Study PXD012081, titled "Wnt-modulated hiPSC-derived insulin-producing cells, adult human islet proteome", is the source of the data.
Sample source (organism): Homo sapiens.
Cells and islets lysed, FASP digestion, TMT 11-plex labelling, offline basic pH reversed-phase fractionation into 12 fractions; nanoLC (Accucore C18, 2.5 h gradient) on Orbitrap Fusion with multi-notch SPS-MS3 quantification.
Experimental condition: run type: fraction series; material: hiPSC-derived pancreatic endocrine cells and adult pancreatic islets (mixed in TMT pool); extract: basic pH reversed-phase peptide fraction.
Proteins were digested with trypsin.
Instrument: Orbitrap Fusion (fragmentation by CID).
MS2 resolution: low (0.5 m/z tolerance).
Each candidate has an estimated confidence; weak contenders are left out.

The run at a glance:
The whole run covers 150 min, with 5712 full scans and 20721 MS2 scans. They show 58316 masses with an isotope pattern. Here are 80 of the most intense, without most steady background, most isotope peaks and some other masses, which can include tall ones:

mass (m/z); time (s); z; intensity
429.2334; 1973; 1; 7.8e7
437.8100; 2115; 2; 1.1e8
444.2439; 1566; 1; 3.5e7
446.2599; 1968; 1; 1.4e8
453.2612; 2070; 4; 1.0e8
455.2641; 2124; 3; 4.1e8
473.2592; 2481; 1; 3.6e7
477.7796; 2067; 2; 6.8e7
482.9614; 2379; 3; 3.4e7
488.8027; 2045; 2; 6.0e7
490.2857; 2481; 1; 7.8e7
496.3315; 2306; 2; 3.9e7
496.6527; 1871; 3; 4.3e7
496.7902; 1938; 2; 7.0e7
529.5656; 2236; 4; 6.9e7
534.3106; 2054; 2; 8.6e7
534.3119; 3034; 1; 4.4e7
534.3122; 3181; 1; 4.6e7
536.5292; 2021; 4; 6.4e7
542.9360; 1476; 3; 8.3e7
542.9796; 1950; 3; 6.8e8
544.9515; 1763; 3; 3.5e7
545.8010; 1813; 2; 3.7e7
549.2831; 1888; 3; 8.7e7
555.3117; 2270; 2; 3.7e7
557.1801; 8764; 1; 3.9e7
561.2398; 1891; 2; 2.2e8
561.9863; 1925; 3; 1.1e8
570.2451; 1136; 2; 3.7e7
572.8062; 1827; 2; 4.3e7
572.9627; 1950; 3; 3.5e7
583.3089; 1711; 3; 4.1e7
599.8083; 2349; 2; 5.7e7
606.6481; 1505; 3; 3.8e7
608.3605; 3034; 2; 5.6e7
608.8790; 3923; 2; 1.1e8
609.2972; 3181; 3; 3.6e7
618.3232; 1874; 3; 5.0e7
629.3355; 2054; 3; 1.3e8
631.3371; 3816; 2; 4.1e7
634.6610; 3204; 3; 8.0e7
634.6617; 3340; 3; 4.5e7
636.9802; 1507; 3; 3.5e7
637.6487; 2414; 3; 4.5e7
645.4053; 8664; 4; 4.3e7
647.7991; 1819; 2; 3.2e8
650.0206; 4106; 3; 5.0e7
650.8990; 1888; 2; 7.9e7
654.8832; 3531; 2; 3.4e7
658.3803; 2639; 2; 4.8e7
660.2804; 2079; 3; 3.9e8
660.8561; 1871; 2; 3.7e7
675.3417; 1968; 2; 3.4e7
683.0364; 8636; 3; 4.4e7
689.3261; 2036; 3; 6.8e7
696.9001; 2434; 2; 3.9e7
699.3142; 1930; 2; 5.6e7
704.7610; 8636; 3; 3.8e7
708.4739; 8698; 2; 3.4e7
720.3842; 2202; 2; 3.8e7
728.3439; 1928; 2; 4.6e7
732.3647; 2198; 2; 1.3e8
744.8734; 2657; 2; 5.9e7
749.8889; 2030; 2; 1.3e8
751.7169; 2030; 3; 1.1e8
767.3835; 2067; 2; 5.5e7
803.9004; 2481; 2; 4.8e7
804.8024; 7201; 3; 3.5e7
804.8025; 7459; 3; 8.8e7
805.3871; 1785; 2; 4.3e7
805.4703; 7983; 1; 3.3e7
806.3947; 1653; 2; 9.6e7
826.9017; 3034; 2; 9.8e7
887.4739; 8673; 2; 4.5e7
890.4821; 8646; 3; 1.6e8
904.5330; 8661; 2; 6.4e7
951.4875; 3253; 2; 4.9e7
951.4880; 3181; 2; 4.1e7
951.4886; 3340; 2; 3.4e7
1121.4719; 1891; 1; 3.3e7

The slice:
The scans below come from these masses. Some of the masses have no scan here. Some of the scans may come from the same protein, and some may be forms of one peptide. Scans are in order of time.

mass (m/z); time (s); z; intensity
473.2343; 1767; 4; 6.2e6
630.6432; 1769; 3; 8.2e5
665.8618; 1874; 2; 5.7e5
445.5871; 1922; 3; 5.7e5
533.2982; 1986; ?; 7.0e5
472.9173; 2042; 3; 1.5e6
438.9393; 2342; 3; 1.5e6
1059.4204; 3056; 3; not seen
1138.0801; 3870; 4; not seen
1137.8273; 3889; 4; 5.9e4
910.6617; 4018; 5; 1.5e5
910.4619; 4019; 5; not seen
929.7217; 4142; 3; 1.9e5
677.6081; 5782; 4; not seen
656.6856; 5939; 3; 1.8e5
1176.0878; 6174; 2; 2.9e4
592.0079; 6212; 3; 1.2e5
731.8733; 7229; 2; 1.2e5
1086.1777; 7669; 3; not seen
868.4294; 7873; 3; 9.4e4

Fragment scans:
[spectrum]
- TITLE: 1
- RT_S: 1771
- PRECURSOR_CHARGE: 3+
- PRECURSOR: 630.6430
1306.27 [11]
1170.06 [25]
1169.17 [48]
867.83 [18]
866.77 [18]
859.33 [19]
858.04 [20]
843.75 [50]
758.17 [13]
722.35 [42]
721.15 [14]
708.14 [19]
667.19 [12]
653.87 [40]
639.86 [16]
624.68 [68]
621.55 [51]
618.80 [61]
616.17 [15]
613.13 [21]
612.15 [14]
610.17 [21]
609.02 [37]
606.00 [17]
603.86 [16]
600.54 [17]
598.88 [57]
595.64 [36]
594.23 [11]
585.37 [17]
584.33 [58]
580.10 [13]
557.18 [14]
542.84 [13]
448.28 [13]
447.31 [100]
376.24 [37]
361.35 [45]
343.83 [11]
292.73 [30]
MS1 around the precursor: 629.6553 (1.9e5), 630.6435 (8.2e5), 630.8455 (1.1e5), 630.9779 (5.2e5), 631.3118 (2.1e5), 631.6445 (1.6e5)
Explained peaks:
376.24: y_1+
447.31: y_2+
584.33: y_3+
292.73: y_3++
361.35: y_4++
612.15: y_9++
667.19: b_3+
1306.27: b_9+
653.87: b_9++
722.35: b_10++
758.17: b_11++
624.68: p-H2O+++
448.28: y_2+ isotope
Best candidate: [+229.1629]-C[+57.0215]YNC[+57.0215]GGLDHHAK[+229.1629] (90%)
Source protein: Protein lin-28 homolog A (LIN28A, Q9H9Z2) (or a close relative)

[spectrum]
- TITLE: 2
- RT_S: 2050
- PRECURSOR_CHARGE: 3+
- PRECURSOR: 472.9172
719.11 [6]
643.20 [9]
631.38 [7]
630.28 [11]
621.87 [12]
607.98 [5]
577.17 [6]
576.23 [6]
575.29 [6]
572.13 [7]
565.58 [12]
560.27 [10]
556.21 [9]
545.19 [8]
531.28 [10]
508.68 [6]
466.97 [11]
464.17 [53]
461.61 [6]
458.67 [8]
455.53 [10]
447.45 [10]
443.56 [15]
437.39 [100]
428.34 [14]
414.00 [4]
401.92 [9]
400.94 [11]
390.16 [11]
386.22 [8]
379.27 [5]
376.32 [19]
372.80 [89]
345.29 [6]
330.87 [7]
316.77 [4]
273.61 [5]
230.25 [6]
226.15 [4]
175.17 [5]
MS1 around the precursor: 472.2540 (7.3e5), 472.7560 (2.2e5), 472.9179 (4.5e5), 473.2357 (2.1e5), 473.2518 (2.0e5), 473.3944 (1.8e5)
Explained peaks:
175.17: y_1+
345.29: y_3+
531.28: y_4+
390.16: b_1+
273.61: b_2++
443.56: b_5++
565.58: b_7++
621.87: b_8++
466.97: p-H2O+++
Best candidate: [+229.1629]-C[+57.0215]RNPEWGLR (99%)
Source protein: Methyltransferase-like 26 (METTL26, Q96S19)

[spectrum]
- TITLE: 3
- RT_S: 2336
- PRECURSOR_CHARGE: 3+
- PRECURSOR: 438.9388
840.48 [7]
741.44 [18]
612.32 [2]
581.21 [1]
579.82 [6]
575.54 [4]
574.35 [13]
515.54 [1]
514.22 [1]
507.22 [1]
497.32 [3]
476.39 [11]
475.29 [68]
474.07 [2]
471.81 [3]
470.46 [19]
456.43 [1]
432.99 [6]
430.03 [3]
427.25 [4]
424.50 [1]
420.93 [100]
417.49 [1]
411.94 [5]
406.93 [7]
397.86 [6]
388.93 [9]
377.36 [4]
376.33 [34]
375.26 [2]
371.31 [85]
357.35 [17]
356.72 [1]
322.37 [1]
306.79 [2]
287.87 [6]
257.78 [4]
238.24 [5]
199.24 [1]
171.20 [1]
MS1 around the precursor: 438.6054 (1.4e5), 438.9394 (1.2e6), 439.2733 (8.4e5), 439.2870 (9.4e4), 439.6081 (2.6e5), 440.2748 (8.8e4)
Explained peaks:
376.33: y_1+
475.29: y_2+
238.24: y_2++
574.35: y_3+
287.87: y_3++
612.32: b_4+
306.79: b_4++
741.44: b_5+
371.31: b_5++
840.48: b_6+
420.93: b_6++
470.46: b_7++
497.32: b_3-H2O+
411.94: b_6-H2O++
432.99: p-H2O+++
377.36: y_1+ isotope
476.39: y_2+ isotope
575.54: y_3+ isotope
Best candidate: [+229.1629]-DIGPEVVK[+229.1629] (99%)
Source protein: Peroxisomal multifunctional enzyme type 2 (HSD17B4, P51659)

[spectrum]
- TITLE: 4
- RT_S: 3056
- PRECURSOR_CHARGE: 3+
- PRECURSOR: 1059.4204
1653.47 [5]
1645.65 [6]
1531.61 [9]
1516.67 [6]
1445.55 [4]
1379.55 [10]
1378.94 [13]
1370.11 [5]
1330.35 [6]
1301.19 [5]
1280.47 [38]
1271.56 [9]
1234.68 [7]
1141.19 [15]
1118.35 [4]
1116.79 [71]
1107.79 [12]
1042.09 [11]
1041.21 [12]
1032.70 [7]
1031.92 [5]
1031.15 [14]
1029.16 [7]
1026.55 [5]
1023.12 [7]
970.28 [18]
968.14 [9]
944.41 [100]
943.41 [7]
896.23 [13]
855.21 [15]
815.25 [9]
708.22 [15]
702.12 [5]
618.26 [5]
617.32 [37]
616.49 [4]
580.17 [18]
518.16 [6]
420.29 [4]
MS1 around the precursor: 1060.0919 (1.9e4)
Explained peaks:
420.29: y_4+
580.17: y_5+
708.22: y_6+
855.21: y_7+
970.28: y_8+
1141.19: y_10+
1301.19: y_11+
1531.61: y_13+
1116.79: y_19++
1280.47: y_22++
518.16: b_2+
617.32: b_3+
815.25: b_5+
944.41: b_6+
1041.21: b_7+
1445.55: b_10+
1516.67: b_11+
1645.65: b_12+
1378.94: b_21++
1107.79: y_19-H2O++
1271.56: y_22-H2O++
1370.11: b_21-H2O++
618.26: b_3+ isotope
Best candidate: [+229.1629]-QC[+57.0215]VPTEPC[+57.0215]EDAEDDC[+57.0215]GNDFQC[+57.0215]STGR (99%)
Source protein: Complement component C9 (C9, P02748)

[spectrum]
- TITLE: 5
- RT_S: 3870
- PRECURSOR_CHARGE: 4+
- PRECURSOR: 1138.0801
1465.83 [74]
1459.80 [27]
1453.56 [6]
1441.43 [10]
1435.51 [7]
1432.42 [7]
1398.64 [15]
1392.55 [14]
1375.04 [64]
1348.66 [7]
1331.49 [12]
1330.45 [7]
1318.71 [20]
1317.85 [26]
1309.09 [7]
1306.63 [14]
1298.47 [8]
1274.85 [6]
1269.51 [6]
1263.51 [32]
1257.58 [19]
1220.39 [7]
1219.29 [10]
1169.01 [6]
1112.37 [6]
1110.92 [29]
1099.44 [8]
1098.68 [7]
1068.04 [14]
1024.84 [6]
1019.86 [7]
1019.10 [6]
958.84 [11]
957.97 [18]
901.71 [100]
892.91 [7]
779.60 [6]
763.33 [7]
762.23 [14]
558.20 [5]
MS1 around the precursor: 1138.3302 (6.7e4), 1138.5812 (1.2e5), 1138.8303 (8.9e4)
Explained peaks:
762.23: y_5+
1219.29: y_10+
1019.10: y_15++
1112.37: y_17++
1169.01: y_18++
1317.85: y_21++
558.20: b_3+
1099.44: b_8+
901.71: b_12++
957.97: b_13++
1330.45: y_11-H2O+
1331.49: y_11-NH3+
1110.92: y_25-H2O+++ or b_24+++
763.33: y_5+ isotope
1220.39: y_10+ isotope
Best candidate: [+229.1629]-QAEVANQETK[+229.1629]EDLPAENGETK[+229.1629]TEESPASDEAGEK[+229.1629] via the M+1 peak (80%) / [+229.1629]-QAEVANQETK[+229.1629]EDLPAEN[+0.9840]GETK[+229.1629]TEESPASDEAGEK[+229.1629] (5%)
Source protein: Non-histone chromosomal protein HMG-14 (HMGN1, P05114)

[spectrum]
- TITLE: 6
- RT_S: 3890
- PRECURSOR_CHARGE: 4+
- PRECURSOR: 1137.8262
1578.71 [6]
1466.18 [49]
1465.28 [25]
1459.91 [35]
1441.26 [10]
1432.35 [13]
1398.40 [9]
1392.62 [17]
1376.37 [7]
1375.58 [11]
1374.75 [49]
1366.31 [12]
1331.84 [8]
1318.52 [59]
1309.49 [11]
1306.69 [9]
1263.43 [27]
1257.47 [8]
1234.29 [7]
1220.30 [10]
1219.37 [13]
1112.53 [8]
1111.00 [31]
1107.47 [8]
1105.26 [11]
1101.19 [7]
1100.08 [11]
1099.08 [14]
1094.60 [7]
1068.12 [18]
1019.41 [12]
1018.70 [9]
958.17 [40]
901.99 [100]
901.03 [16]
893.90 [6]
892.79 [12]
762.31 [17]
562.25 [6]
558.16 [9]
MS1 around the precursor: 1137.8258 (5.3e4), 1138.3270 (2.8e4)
Explained peaks:
562.25: y_3+
762.31: y_5+
1219.37: y_10+
1578.71: y_13+
1112.53: y_17++
558.16: b_3+
958.17: b_13++
1220.30: y_10+ isotope
Best candidate: [+229.1629]-QAEVANQETK[+229.1629]EDLPAENGETK[+229.1629]TEESPASDEAGEK[+229.1629] (90%)
Source protein: Non-histone chromosomal protein HMG-14 (HMGN1, P05114)

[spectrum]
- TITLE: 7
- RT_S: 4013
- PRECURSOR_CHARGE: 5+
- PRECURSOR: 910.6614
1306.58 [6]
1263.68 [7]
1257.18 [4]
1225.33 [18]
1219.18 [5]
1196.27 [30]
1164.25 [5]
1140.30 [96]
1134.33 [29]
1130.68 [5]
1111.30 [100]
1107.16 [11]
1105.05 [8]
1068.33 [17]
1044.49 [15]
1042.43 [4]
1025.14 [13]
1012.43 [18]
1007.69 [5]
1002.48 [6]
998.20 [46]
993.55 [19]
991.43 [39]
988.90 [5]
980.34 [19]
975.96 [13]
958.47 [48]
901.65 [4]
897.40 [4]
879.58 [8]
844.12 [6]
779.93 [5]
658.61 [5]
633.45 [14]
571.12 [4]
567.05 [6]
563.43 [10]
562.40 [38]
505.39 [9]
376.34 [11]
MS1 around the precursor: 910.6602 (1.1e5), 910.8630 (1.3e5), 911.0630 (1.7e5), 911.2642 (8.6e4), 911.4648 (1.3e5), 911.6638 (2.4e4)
Explained peaks:
376.34: y_1+
505.39: y_2+
562.40: y_3+
633.45: y_4+
567.05: y_9++
998.20: y_24+++
958.47: b_13++
1107.16: b_16++
1164.25: b_17++
1257.18: b_19++
991.43: b_21+++
1025.14: b_22+++
1068.33: b_23+++
1111.30: b_24+++
1140.30: b_25+++
1196.27: b_27+++
1306.58: b_30+++
1225.33: b_28+++ or y_19-NH3++
563.43: y_3+ isotope
Best candidate: [+229.1629]-QAEVAN[+0.9840]QETK[+229.1629]EDLPAENGETK[+229.1629]TEESPASDEAGEK[+229.1629] (25%) / [+229.1629]-Q[+0.9840]AEVANQETK[+229.1629]EDLPAENGETK[+229.1629]TEESPASDEAGEK[+229.1629] (20%) / [+229.1629]-QAEVANQETK[+229.1629]EDLPAEN[+0.9840]GETK[+229.1629]TEESPASDEAGEK[+229.1629] (10%) / [+229.1629]-QAEVANQ[+0.9840]ETK[+229.1629]EDLPAENGETK[+229.1629]TEESPASDEAGEK[+229.1629] (10%) / none of these (35%)
Source protein: Non-histone chromosomal protein HMG-14 (HMGN1, P05114), if the peptide is right

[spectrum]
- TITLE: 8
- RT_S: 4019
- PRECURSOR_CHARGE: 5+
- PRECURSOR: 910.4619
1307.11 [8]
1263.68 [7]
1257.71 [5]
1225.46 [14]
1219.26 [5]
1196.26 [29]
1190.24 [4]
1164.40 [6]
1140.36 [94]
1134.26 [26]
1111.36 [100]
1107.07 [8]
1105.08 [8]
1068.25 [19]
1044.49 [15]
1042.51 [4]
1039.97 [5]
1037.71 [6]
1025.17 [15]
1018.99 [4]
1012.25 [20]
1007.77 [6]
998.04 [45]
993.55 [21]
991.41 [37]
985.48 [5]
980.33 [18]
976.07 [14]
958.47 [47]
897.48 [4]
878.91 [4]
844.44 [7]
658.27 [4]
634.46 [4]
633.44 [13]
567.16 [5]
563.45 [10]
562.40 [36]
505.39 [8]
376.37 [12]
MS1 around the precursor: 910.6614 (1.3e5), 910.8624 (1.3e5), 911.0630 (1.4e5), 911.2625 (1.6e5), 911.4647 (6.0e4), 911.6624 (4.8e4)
Explained peaks:
376.37: y_1+
505.39: y_2+
562.40: y_3+
633.44: y_4+
567.16: y_9++
878.91: y_21+++
998.04: y_24+++
958.47: b_13++
1107.07: b_16++
1307.11: b_20++
563.45: y_3+ isotope
634.46: y_4+ isotope
Best candidate: [+229.1629]-QAEVANQETK[+229.1629]EDLPAENGETK[+229.1629]TEESPASDEAGEK[+229.1629] (90%)
Source protein: Non-histone chromosomal protein HMG-14 (HMGN1, P05114)

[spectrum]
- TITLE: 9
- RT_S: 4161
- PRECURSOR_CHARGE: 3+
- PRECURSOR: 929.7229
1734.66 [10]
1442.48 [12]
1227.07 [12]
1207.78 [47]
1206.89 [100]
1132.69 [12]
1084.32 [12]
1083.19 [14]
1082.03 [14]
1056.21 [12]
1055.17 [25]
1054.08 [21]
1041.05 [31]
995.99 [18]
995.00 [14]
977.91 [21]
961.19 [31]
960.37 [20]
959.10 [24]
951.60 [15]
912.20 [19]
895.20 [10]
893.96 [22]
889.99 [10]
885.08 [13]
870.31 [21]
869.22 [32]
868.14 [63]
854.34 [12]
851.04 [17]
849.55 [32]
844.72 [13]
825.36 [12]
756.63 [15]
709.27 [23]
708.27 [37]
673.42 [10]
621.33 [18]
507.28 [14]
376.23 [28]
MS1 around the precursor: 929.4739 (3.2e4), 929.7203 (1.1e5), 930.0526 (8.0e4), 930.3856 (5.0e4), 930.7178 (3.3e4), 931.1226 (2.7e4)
Explained peaks:
376.23: y_1+
507.28: y_2+
621.33: y_3+
708.27: y_4+
868.14: y_5+
673.42: y_8++
1442.48: b_12+
960.37: b_15++
1206.89: b_19++
844.72: y_12-NH3++ or y_12-H2O++
869.22: y_5+ isotope
Best candidate: [+229.1629]-TAC[+57.0215]GDC[+57.0215]TSGSSEC[+57.0215]MWC[+57.0215]SNMK[+229.1629] (90%)
Source protein: Attractin (ATRN, O75882)

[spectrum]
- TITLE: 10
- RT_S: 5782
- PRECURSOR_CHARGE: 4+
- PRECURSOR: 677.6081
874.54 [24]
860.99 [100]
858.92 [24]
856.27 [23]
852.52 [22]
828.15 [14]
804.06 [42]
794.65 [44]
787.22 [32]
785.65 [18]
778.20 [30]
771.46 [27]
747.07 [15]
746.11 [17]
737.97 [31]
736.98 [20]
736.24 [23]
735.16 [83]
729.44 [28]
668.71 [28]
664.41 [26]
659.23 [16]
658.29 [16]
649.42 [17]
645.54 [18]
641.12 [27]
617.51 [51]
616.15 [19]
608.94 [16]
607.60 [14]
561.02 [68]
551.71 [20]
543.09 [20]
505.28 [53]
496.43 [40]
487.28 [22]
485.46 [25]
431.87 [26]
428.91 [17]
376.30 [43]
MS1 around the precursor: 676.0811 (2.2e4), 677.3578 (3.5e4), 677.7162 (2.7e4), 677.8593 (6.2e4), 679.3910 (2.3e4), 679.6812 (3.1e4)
Explained peaks:
376.30: y_1+
505.28: y_2+
431.87: y_3++
496.43: y_4++
561.02: y_5++
617.51: y_6++
804.06: y_9++
860.99: y_10++
658.29: b_4+
787.22: b_5+
874.54: b_6+
608.94: b_9++
737.97: b_11++
794.65: b_12++
858.92: b_13++
664.41: b_10-H2O++
Best candidate: [+229.1629]-IDEAESLNDEELEEK[+229.1629]EK[+229.1629] (99%)
Source protein: SWI/SNF-related matrix-associated actin-dependent regulator of chromatin subfamily A member 5 (SMARCA5, O60264)

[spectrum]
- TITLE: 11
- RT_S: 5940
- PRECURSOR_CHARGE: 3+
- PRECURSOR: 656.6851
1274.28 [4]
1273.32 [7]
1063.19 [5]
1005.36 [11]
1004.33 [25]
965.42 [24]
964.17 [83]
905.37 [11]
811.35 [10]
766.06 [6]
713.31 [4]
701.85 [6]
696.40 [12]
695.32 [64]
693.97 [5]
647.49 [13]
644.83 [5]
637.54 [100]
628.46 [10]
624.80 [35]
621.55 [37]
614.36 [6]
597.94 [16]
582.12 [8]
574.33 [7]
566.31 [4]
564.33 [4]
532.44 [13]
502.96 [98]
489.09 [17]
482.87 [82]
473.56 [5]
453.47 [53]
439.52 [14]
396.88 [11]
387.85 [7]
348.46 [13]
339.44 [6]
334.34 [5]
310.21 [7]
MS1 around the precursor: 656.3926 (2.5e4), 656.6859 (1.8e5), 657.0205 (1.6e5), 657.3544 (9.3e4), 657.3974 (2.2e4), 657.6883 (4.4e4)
Explained peaks:
766.06: y_6+
964.17: y_8+
482.87: y_8++
1063.19: y_9+
532.44: y_9++
693.97: y_12++
582.12: b_4+
396.88: b_6++
905.37: b_7+
453.47: b_7++
1004.33: b_8+
502.96: b_8++
701.85: b_12++
473.56: y_8-H2O++
348.46: b_5++ or y_5++
637.54: b_11++ or y_11++
695.32: b_5+ or y_5+
1005.36: b_8+ isotope
Best candidate: [+229.1629]-HGGTIPIVPTAEFQ[+0.9840]DR (95%)
Source protein: Glutamate dehydrogenase 1, mitochondrial (GLUD1, P00367)

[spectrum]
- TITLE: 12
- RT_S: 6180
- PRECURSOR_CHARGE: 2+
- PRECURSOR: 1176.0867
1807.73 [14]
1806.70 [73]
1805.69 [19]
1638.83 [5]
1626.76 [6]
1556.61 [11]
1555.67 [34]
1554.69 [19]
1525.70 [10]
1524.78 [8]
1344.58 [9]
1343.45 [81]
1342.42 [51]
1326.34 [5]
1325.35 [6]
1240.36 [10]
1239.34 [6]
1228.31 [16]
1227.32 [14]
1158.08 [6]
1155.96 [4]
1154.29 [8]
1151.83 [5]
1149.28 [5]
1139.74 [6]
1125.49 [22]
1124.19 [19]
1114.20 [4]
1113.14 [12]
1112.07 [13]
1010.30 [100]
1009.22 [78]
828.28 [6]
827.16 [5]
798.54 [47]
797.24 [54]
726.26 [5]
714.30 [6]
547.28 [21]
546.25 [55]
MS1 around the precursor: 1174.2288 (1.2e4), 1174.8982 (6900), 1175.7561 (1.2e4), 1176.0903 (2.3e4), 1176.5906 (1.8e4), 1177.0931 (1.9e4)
Explained peaks:
726.26: y_7+
797.24: y_8+
1009.22: y_10+
1124.19: y_11+
1239.34: y_12+
1524.78: y_15+
1805.69: y_18+
546.25: b_3+
714.30: b_5+
827.16: b_6+
1227.32: b_10+
1342.42: b_11+
1554.69: b_13+
1325.35: b_11-NH3+
547.28: b_3+ isotope
1326.34: b_11-NH3+ isotope
Best candidate: [+229.1629]-NSDPALGLDDDPDAPAAQLAR (90%)
Source protein: ProSAAS (PCSK1N, Q9UHG2)

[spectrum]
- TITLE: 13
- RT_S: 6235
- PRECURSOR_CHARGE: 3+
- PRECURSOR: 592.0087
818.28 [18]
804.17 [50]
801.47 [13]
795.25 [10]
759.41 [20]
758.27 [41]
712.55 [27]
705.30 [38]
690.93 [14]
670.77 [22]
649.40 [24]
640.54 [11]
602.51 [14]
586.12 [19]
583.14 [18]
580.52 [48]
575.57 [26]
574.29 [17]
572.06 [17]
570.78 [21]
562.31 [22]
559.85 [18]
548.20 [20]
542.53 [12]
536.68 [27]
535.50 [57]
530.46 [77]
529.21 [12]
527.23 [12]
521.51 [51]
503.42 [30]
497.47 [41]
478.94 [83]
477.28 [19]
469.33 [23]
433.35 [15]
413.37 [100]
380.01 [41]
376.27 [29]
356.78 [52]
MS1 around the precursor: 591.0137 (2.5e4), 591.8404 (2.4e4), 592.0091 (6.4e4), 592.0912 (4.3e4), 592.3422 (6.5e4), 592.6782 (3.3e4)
Explained peaks:
376.27: y_1+
477.28: y_2+
705.30: y_4+
712.55: b_4+
356.78: b_4++
413.37: b_5++
478.94: b_6++
535.50: b_7++
649.40: b_9++
574.29: y_3-NH3+
640.54: b_9-H2O++
586.12: p-H2O+++
Best candidate: [+229.1629]-TIMHLMINNTK[+229.1629] (99%)
Source protein: Dynamin-2 (DNM2, P50570) (or a close relative)

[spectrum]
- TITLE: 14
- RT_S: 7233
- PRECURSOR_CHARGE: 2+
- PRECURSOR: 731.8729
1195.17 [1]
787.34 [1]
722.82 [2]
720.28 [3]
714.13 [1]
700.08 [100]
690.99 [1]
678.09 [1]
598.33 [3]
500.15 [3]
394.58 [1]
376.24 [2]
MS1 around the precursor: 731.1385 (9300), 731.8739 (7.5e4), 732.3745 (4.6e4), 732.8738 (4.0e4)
Explained peaks: no ion series assigned
Best candidate: [+229.1629]-M[+15.9949]GFGFLSMTAR (55%) / [+229.1629]-MGFGFLSM[+15.9949]TAR (5%) / none of these (40%)
Source protein: Protein lin-28 homolog A (LIN28A, Q9H9Z2), if the peptide is right

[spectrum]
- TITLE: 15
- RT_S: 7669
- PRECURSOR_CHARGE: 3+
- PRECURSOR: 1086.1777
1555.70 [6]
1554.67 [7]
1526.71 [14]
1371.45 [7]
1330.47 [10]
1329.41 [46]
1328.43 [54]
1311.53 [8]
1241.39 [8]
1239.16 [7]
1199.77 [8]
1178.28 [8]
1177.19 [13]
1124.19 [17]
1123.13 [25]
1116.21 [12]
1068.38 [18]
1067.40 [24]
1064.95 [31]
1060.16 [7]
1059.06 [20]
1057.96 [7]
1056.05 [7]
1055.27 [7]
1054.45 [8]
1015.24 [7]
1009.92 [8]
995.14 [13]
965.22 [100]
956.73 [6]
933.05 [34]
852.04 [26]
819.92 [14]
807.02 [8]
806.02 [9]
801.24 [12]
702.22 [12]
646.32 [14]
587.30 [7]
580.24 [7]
Explained peaks:
1123.13: y_9+
852.04: y_14++
965.22: y_16++
587.30: b_3+
702.22: b_4+
1015.24: b_7+
1328.43: b_10+
1554.67: b_12+
1009.92: b_16++
1067.40: b_17++
1116.21: b_8+ or b_18++
1124.19: y_9+ isotope
1329.41: b_10+ isotope
1555.70: b_12+ isotope
Best candidate: [+229.1629]-ELDDISLTPDPEPTHEDPNYLM[+15.9949]ANER (90%)
Source protein: Protein RUFY3 (RUFY3, Q7L099)

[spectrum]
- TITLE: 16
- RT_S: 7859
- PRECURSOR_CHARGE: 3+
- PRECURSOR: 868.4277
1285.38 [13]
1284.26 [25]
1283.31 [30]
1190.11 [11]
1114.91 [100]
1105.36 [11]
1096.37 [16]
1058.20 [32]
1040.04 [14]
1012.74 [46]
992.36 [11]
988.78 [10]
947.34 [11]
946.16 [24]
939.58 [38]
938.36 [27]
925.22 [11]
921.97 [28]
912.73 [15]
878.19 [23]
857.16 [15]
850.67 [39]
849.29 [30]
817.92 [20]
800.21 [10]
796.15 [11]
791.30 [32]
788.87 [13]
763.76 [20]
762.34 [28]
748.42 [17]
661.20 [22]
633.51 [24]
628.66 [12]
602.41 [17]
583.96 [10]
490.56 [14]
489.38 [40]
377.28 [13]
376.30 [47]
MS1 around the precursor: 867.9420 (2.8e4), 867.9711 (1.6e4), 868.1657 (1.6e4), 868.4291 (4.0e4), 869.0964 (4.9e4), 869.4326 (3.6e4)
Explained peaks:
376.30: y_1+
489.38: y_2+
602.41: y_3+
762.34: y_4+
849.29: y_5+
661.20: y_10++
796.15: b_5+
925.22: b_6+
1283.31: b_10+
763.76: b_13++
878.19: b_15++
1058.20: b_18++
1114.91: b_19++
633.51: b_10-H2O++
992.36: b_17-H2O++
490.56: y_2+ isotope
1284.26: b_10+ isotope
Best candidate: [+229.1629]-M[+15.9949]YGAQEDGSVGEGDLSC[+57.0215]ILK[+229.1629] (99%)
Source protein: Lysophosphatidylcholine acyltransferase 1 (LPCAT1, Q8NF37)

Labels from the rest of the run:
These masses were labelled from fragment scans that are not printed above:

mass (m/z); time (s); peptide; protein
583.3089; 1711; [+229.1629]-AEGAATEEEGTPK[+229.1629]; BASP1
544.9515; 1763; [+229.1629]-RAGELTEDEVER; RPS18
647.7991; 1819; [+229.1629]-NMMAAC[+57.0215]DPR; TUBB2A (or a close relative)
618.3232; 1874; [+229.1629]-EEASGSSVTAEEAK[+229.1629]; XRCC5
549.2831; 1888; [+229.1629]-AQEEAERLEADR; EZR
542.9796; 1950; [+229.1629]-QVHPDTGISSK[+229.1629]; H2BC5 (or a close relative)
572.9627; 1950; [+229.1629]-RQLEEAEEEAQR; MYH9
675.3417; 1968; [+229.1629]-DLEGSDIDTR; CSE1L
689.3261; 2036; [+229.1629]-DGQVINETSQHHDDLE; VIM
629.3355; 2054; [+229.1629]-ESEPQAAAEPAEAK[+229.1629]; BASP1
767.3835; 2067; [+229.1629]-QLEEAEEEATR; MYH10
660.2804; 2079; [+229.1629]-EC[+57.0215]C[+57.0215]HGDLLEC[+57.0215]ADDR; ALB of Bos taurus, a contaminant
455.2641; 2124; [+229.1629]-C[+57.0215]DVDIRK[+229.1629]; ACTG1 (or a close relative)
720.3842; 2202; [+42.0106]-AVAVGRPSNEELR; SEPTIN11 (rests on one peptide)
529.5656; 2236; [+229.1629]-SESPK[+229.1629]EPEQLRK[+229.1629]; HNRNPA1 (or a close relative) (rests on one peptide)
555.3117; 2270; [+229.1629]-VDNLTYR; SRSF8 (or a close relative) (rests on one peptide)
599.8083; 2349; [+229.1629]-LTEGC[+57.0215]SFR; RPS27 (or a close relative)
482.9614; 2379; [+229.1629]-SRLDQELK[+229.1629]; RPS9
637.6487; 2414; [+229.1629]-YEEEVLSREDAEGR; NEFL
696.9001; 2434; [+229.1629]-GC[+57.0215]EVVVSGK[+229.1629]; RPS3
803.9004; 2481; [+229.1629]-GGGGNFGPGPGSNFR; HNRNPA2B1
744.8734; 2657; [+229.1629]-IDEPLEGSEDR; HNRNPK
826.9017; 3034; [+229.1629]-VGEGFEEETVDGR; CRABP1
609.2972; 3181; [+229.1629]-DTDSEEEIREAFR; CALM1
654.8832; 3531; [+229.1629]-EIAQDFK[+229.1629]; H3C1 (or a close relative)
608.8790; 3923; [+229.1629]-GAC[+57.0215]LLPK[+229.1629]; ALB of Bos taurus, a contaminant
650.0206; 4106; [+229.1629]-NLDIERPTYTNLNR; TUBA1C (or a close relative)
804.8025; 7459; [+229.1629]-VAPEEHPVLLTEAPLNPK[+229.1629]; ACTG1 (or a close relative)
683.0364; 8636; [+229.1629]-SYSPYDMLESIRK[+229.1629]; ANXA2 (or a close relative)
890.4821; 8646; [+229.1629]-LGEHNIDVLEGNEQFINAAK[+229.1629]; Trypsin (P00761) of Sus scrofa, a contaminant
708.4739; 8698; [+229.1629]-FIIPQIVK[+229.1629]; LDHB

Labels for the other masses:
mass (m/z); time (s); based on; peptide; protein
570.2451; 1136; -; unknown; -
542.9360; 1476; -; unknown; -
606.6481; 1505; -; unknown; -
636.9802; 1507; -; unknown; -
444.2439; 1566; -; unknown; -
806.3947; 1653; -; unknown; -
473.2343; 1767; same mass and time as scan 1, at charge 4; [+229.1629]-C[+57.0215]YNC[+57.0215]GGLDHHAK[+229.1629]; LIN28A (or a close relative)
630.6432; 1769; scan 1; [+229.1629]-C[+57.0215]YNC[+57.0215]GGLDHHAK[+229.1629]; LIN28A (or a close relative)
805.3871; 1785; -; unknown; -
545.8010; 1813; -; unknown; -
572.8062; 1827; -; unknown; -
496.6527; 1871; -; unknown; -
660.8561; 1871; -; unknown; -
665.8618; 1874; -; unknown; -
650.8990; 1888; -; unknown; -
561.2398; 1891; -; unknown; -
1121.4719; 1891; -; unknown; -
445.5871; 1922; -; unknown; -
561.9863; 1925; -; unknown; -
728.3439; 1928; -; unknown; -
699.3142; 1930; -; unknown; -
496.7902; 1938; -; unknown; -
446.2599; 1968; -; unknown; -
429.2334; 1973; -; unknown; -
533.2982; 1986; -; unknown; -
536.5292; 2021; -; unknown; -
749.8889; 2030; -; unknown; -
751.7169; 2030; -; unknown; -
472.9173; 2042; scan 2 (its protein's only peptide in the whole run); [+229.1629]-C[+57.0215]RNPEWGLR; METTL26 (rests on one peptide)
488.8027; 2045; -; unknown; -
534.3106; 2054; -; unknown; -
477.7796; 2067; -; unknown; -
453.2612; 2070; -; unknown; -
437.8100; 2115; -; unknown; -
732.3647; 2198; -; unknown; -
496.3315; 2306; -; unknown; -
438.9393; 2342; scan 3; [+229.1629]-DIGPEVVK[+229.1629]; HSD17B4
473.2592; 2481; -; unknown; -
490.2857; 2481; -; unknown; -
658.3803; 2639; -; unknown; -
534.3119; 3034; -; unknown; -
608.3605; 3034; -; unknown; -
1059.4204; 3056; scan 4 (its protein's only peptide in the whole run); [+229.1629]-QC[+57.0215]VPTEPC[+57.0215]EDAEDDC[+57.0215]GNDFQC[+57.0215]STGR; C9 (rests on one peptide)
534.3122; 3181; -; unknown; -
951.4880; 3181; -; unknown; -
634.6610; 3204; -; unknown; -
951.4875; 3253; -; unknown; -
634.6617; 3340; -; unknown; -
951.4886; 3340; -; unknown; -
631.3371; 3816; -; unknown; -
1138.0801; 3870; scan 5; [+229.1629]-QAEVANQETK[+229.1629]EDLPAENGETK[+229.1629]TEESPASDEAGEK[+229.1629] via the M+1 peak (uncertain); HMGN1
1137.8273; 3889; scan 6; [+229.1629]-QAEVANQETK[+229.1629]EDLPAENGETK[+229.1629]TEESPASDEAGEK[+229.1629]; HMGN1
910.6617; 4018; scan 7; [+229.1629]-QAEVAN[+0.9840]QETK[+229.1629]EDLPAENGETK[+229.1629]TEESPASDEAGEK[+229.1629] (only a guess); HMGN1, if the peptide is right
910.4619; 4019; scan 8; [+229.1629]-QAEVANQETK[+229.1629]EDLPAENGETK[+229.1629]TEESPASDEAGEK[+229.1629]; HMGN1
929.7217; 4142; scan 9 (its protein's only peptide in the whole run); [+229.1629]-TAC[+57.0215]GDC[+57.0215]TSGSSEC[+57.0215]MWC[+57.0215]SNMK[+229.1629]; ATRN (rests on one peptide)
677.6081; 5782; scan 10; [+229.1629]-IDEAESLNDEELEEK[+229.1629]EK[+229.1629]; SMARCA5
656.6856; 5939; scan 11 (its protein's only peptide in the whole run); [+229.1629]-HGGTIPIVPTAEFQ[+0.9840]DR; GLUD1 (rests on one peptide)
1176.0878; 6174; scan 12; [+229.1629]-NSDPALGLDDDPDAPAAQLAR; PCSK1N
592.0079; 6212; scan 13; [+229.1629]-TIMHLMINNTK[+229.1629]; DNM2 (or a close relative)
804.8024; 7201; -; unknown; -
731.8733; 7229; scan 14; [+229.1629]-M[+15.9949]GFGFLSMTAR (uncertain); LIN28A, if the peptide is right
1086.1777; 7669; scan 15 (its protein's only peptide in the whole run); [+229.1629]-ELDDISLTPDPEPTHEDPNYLM[+15.9949]ANER; RUFY3 (rests on one peptide)
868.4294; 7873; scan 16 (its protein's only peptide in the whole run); [+229.1629]-M[+15.9949]YGAQEDGSVGEGDLSC[+57.0215]ILK[+229.1629]; LPCAT1 (rests on one peptide)
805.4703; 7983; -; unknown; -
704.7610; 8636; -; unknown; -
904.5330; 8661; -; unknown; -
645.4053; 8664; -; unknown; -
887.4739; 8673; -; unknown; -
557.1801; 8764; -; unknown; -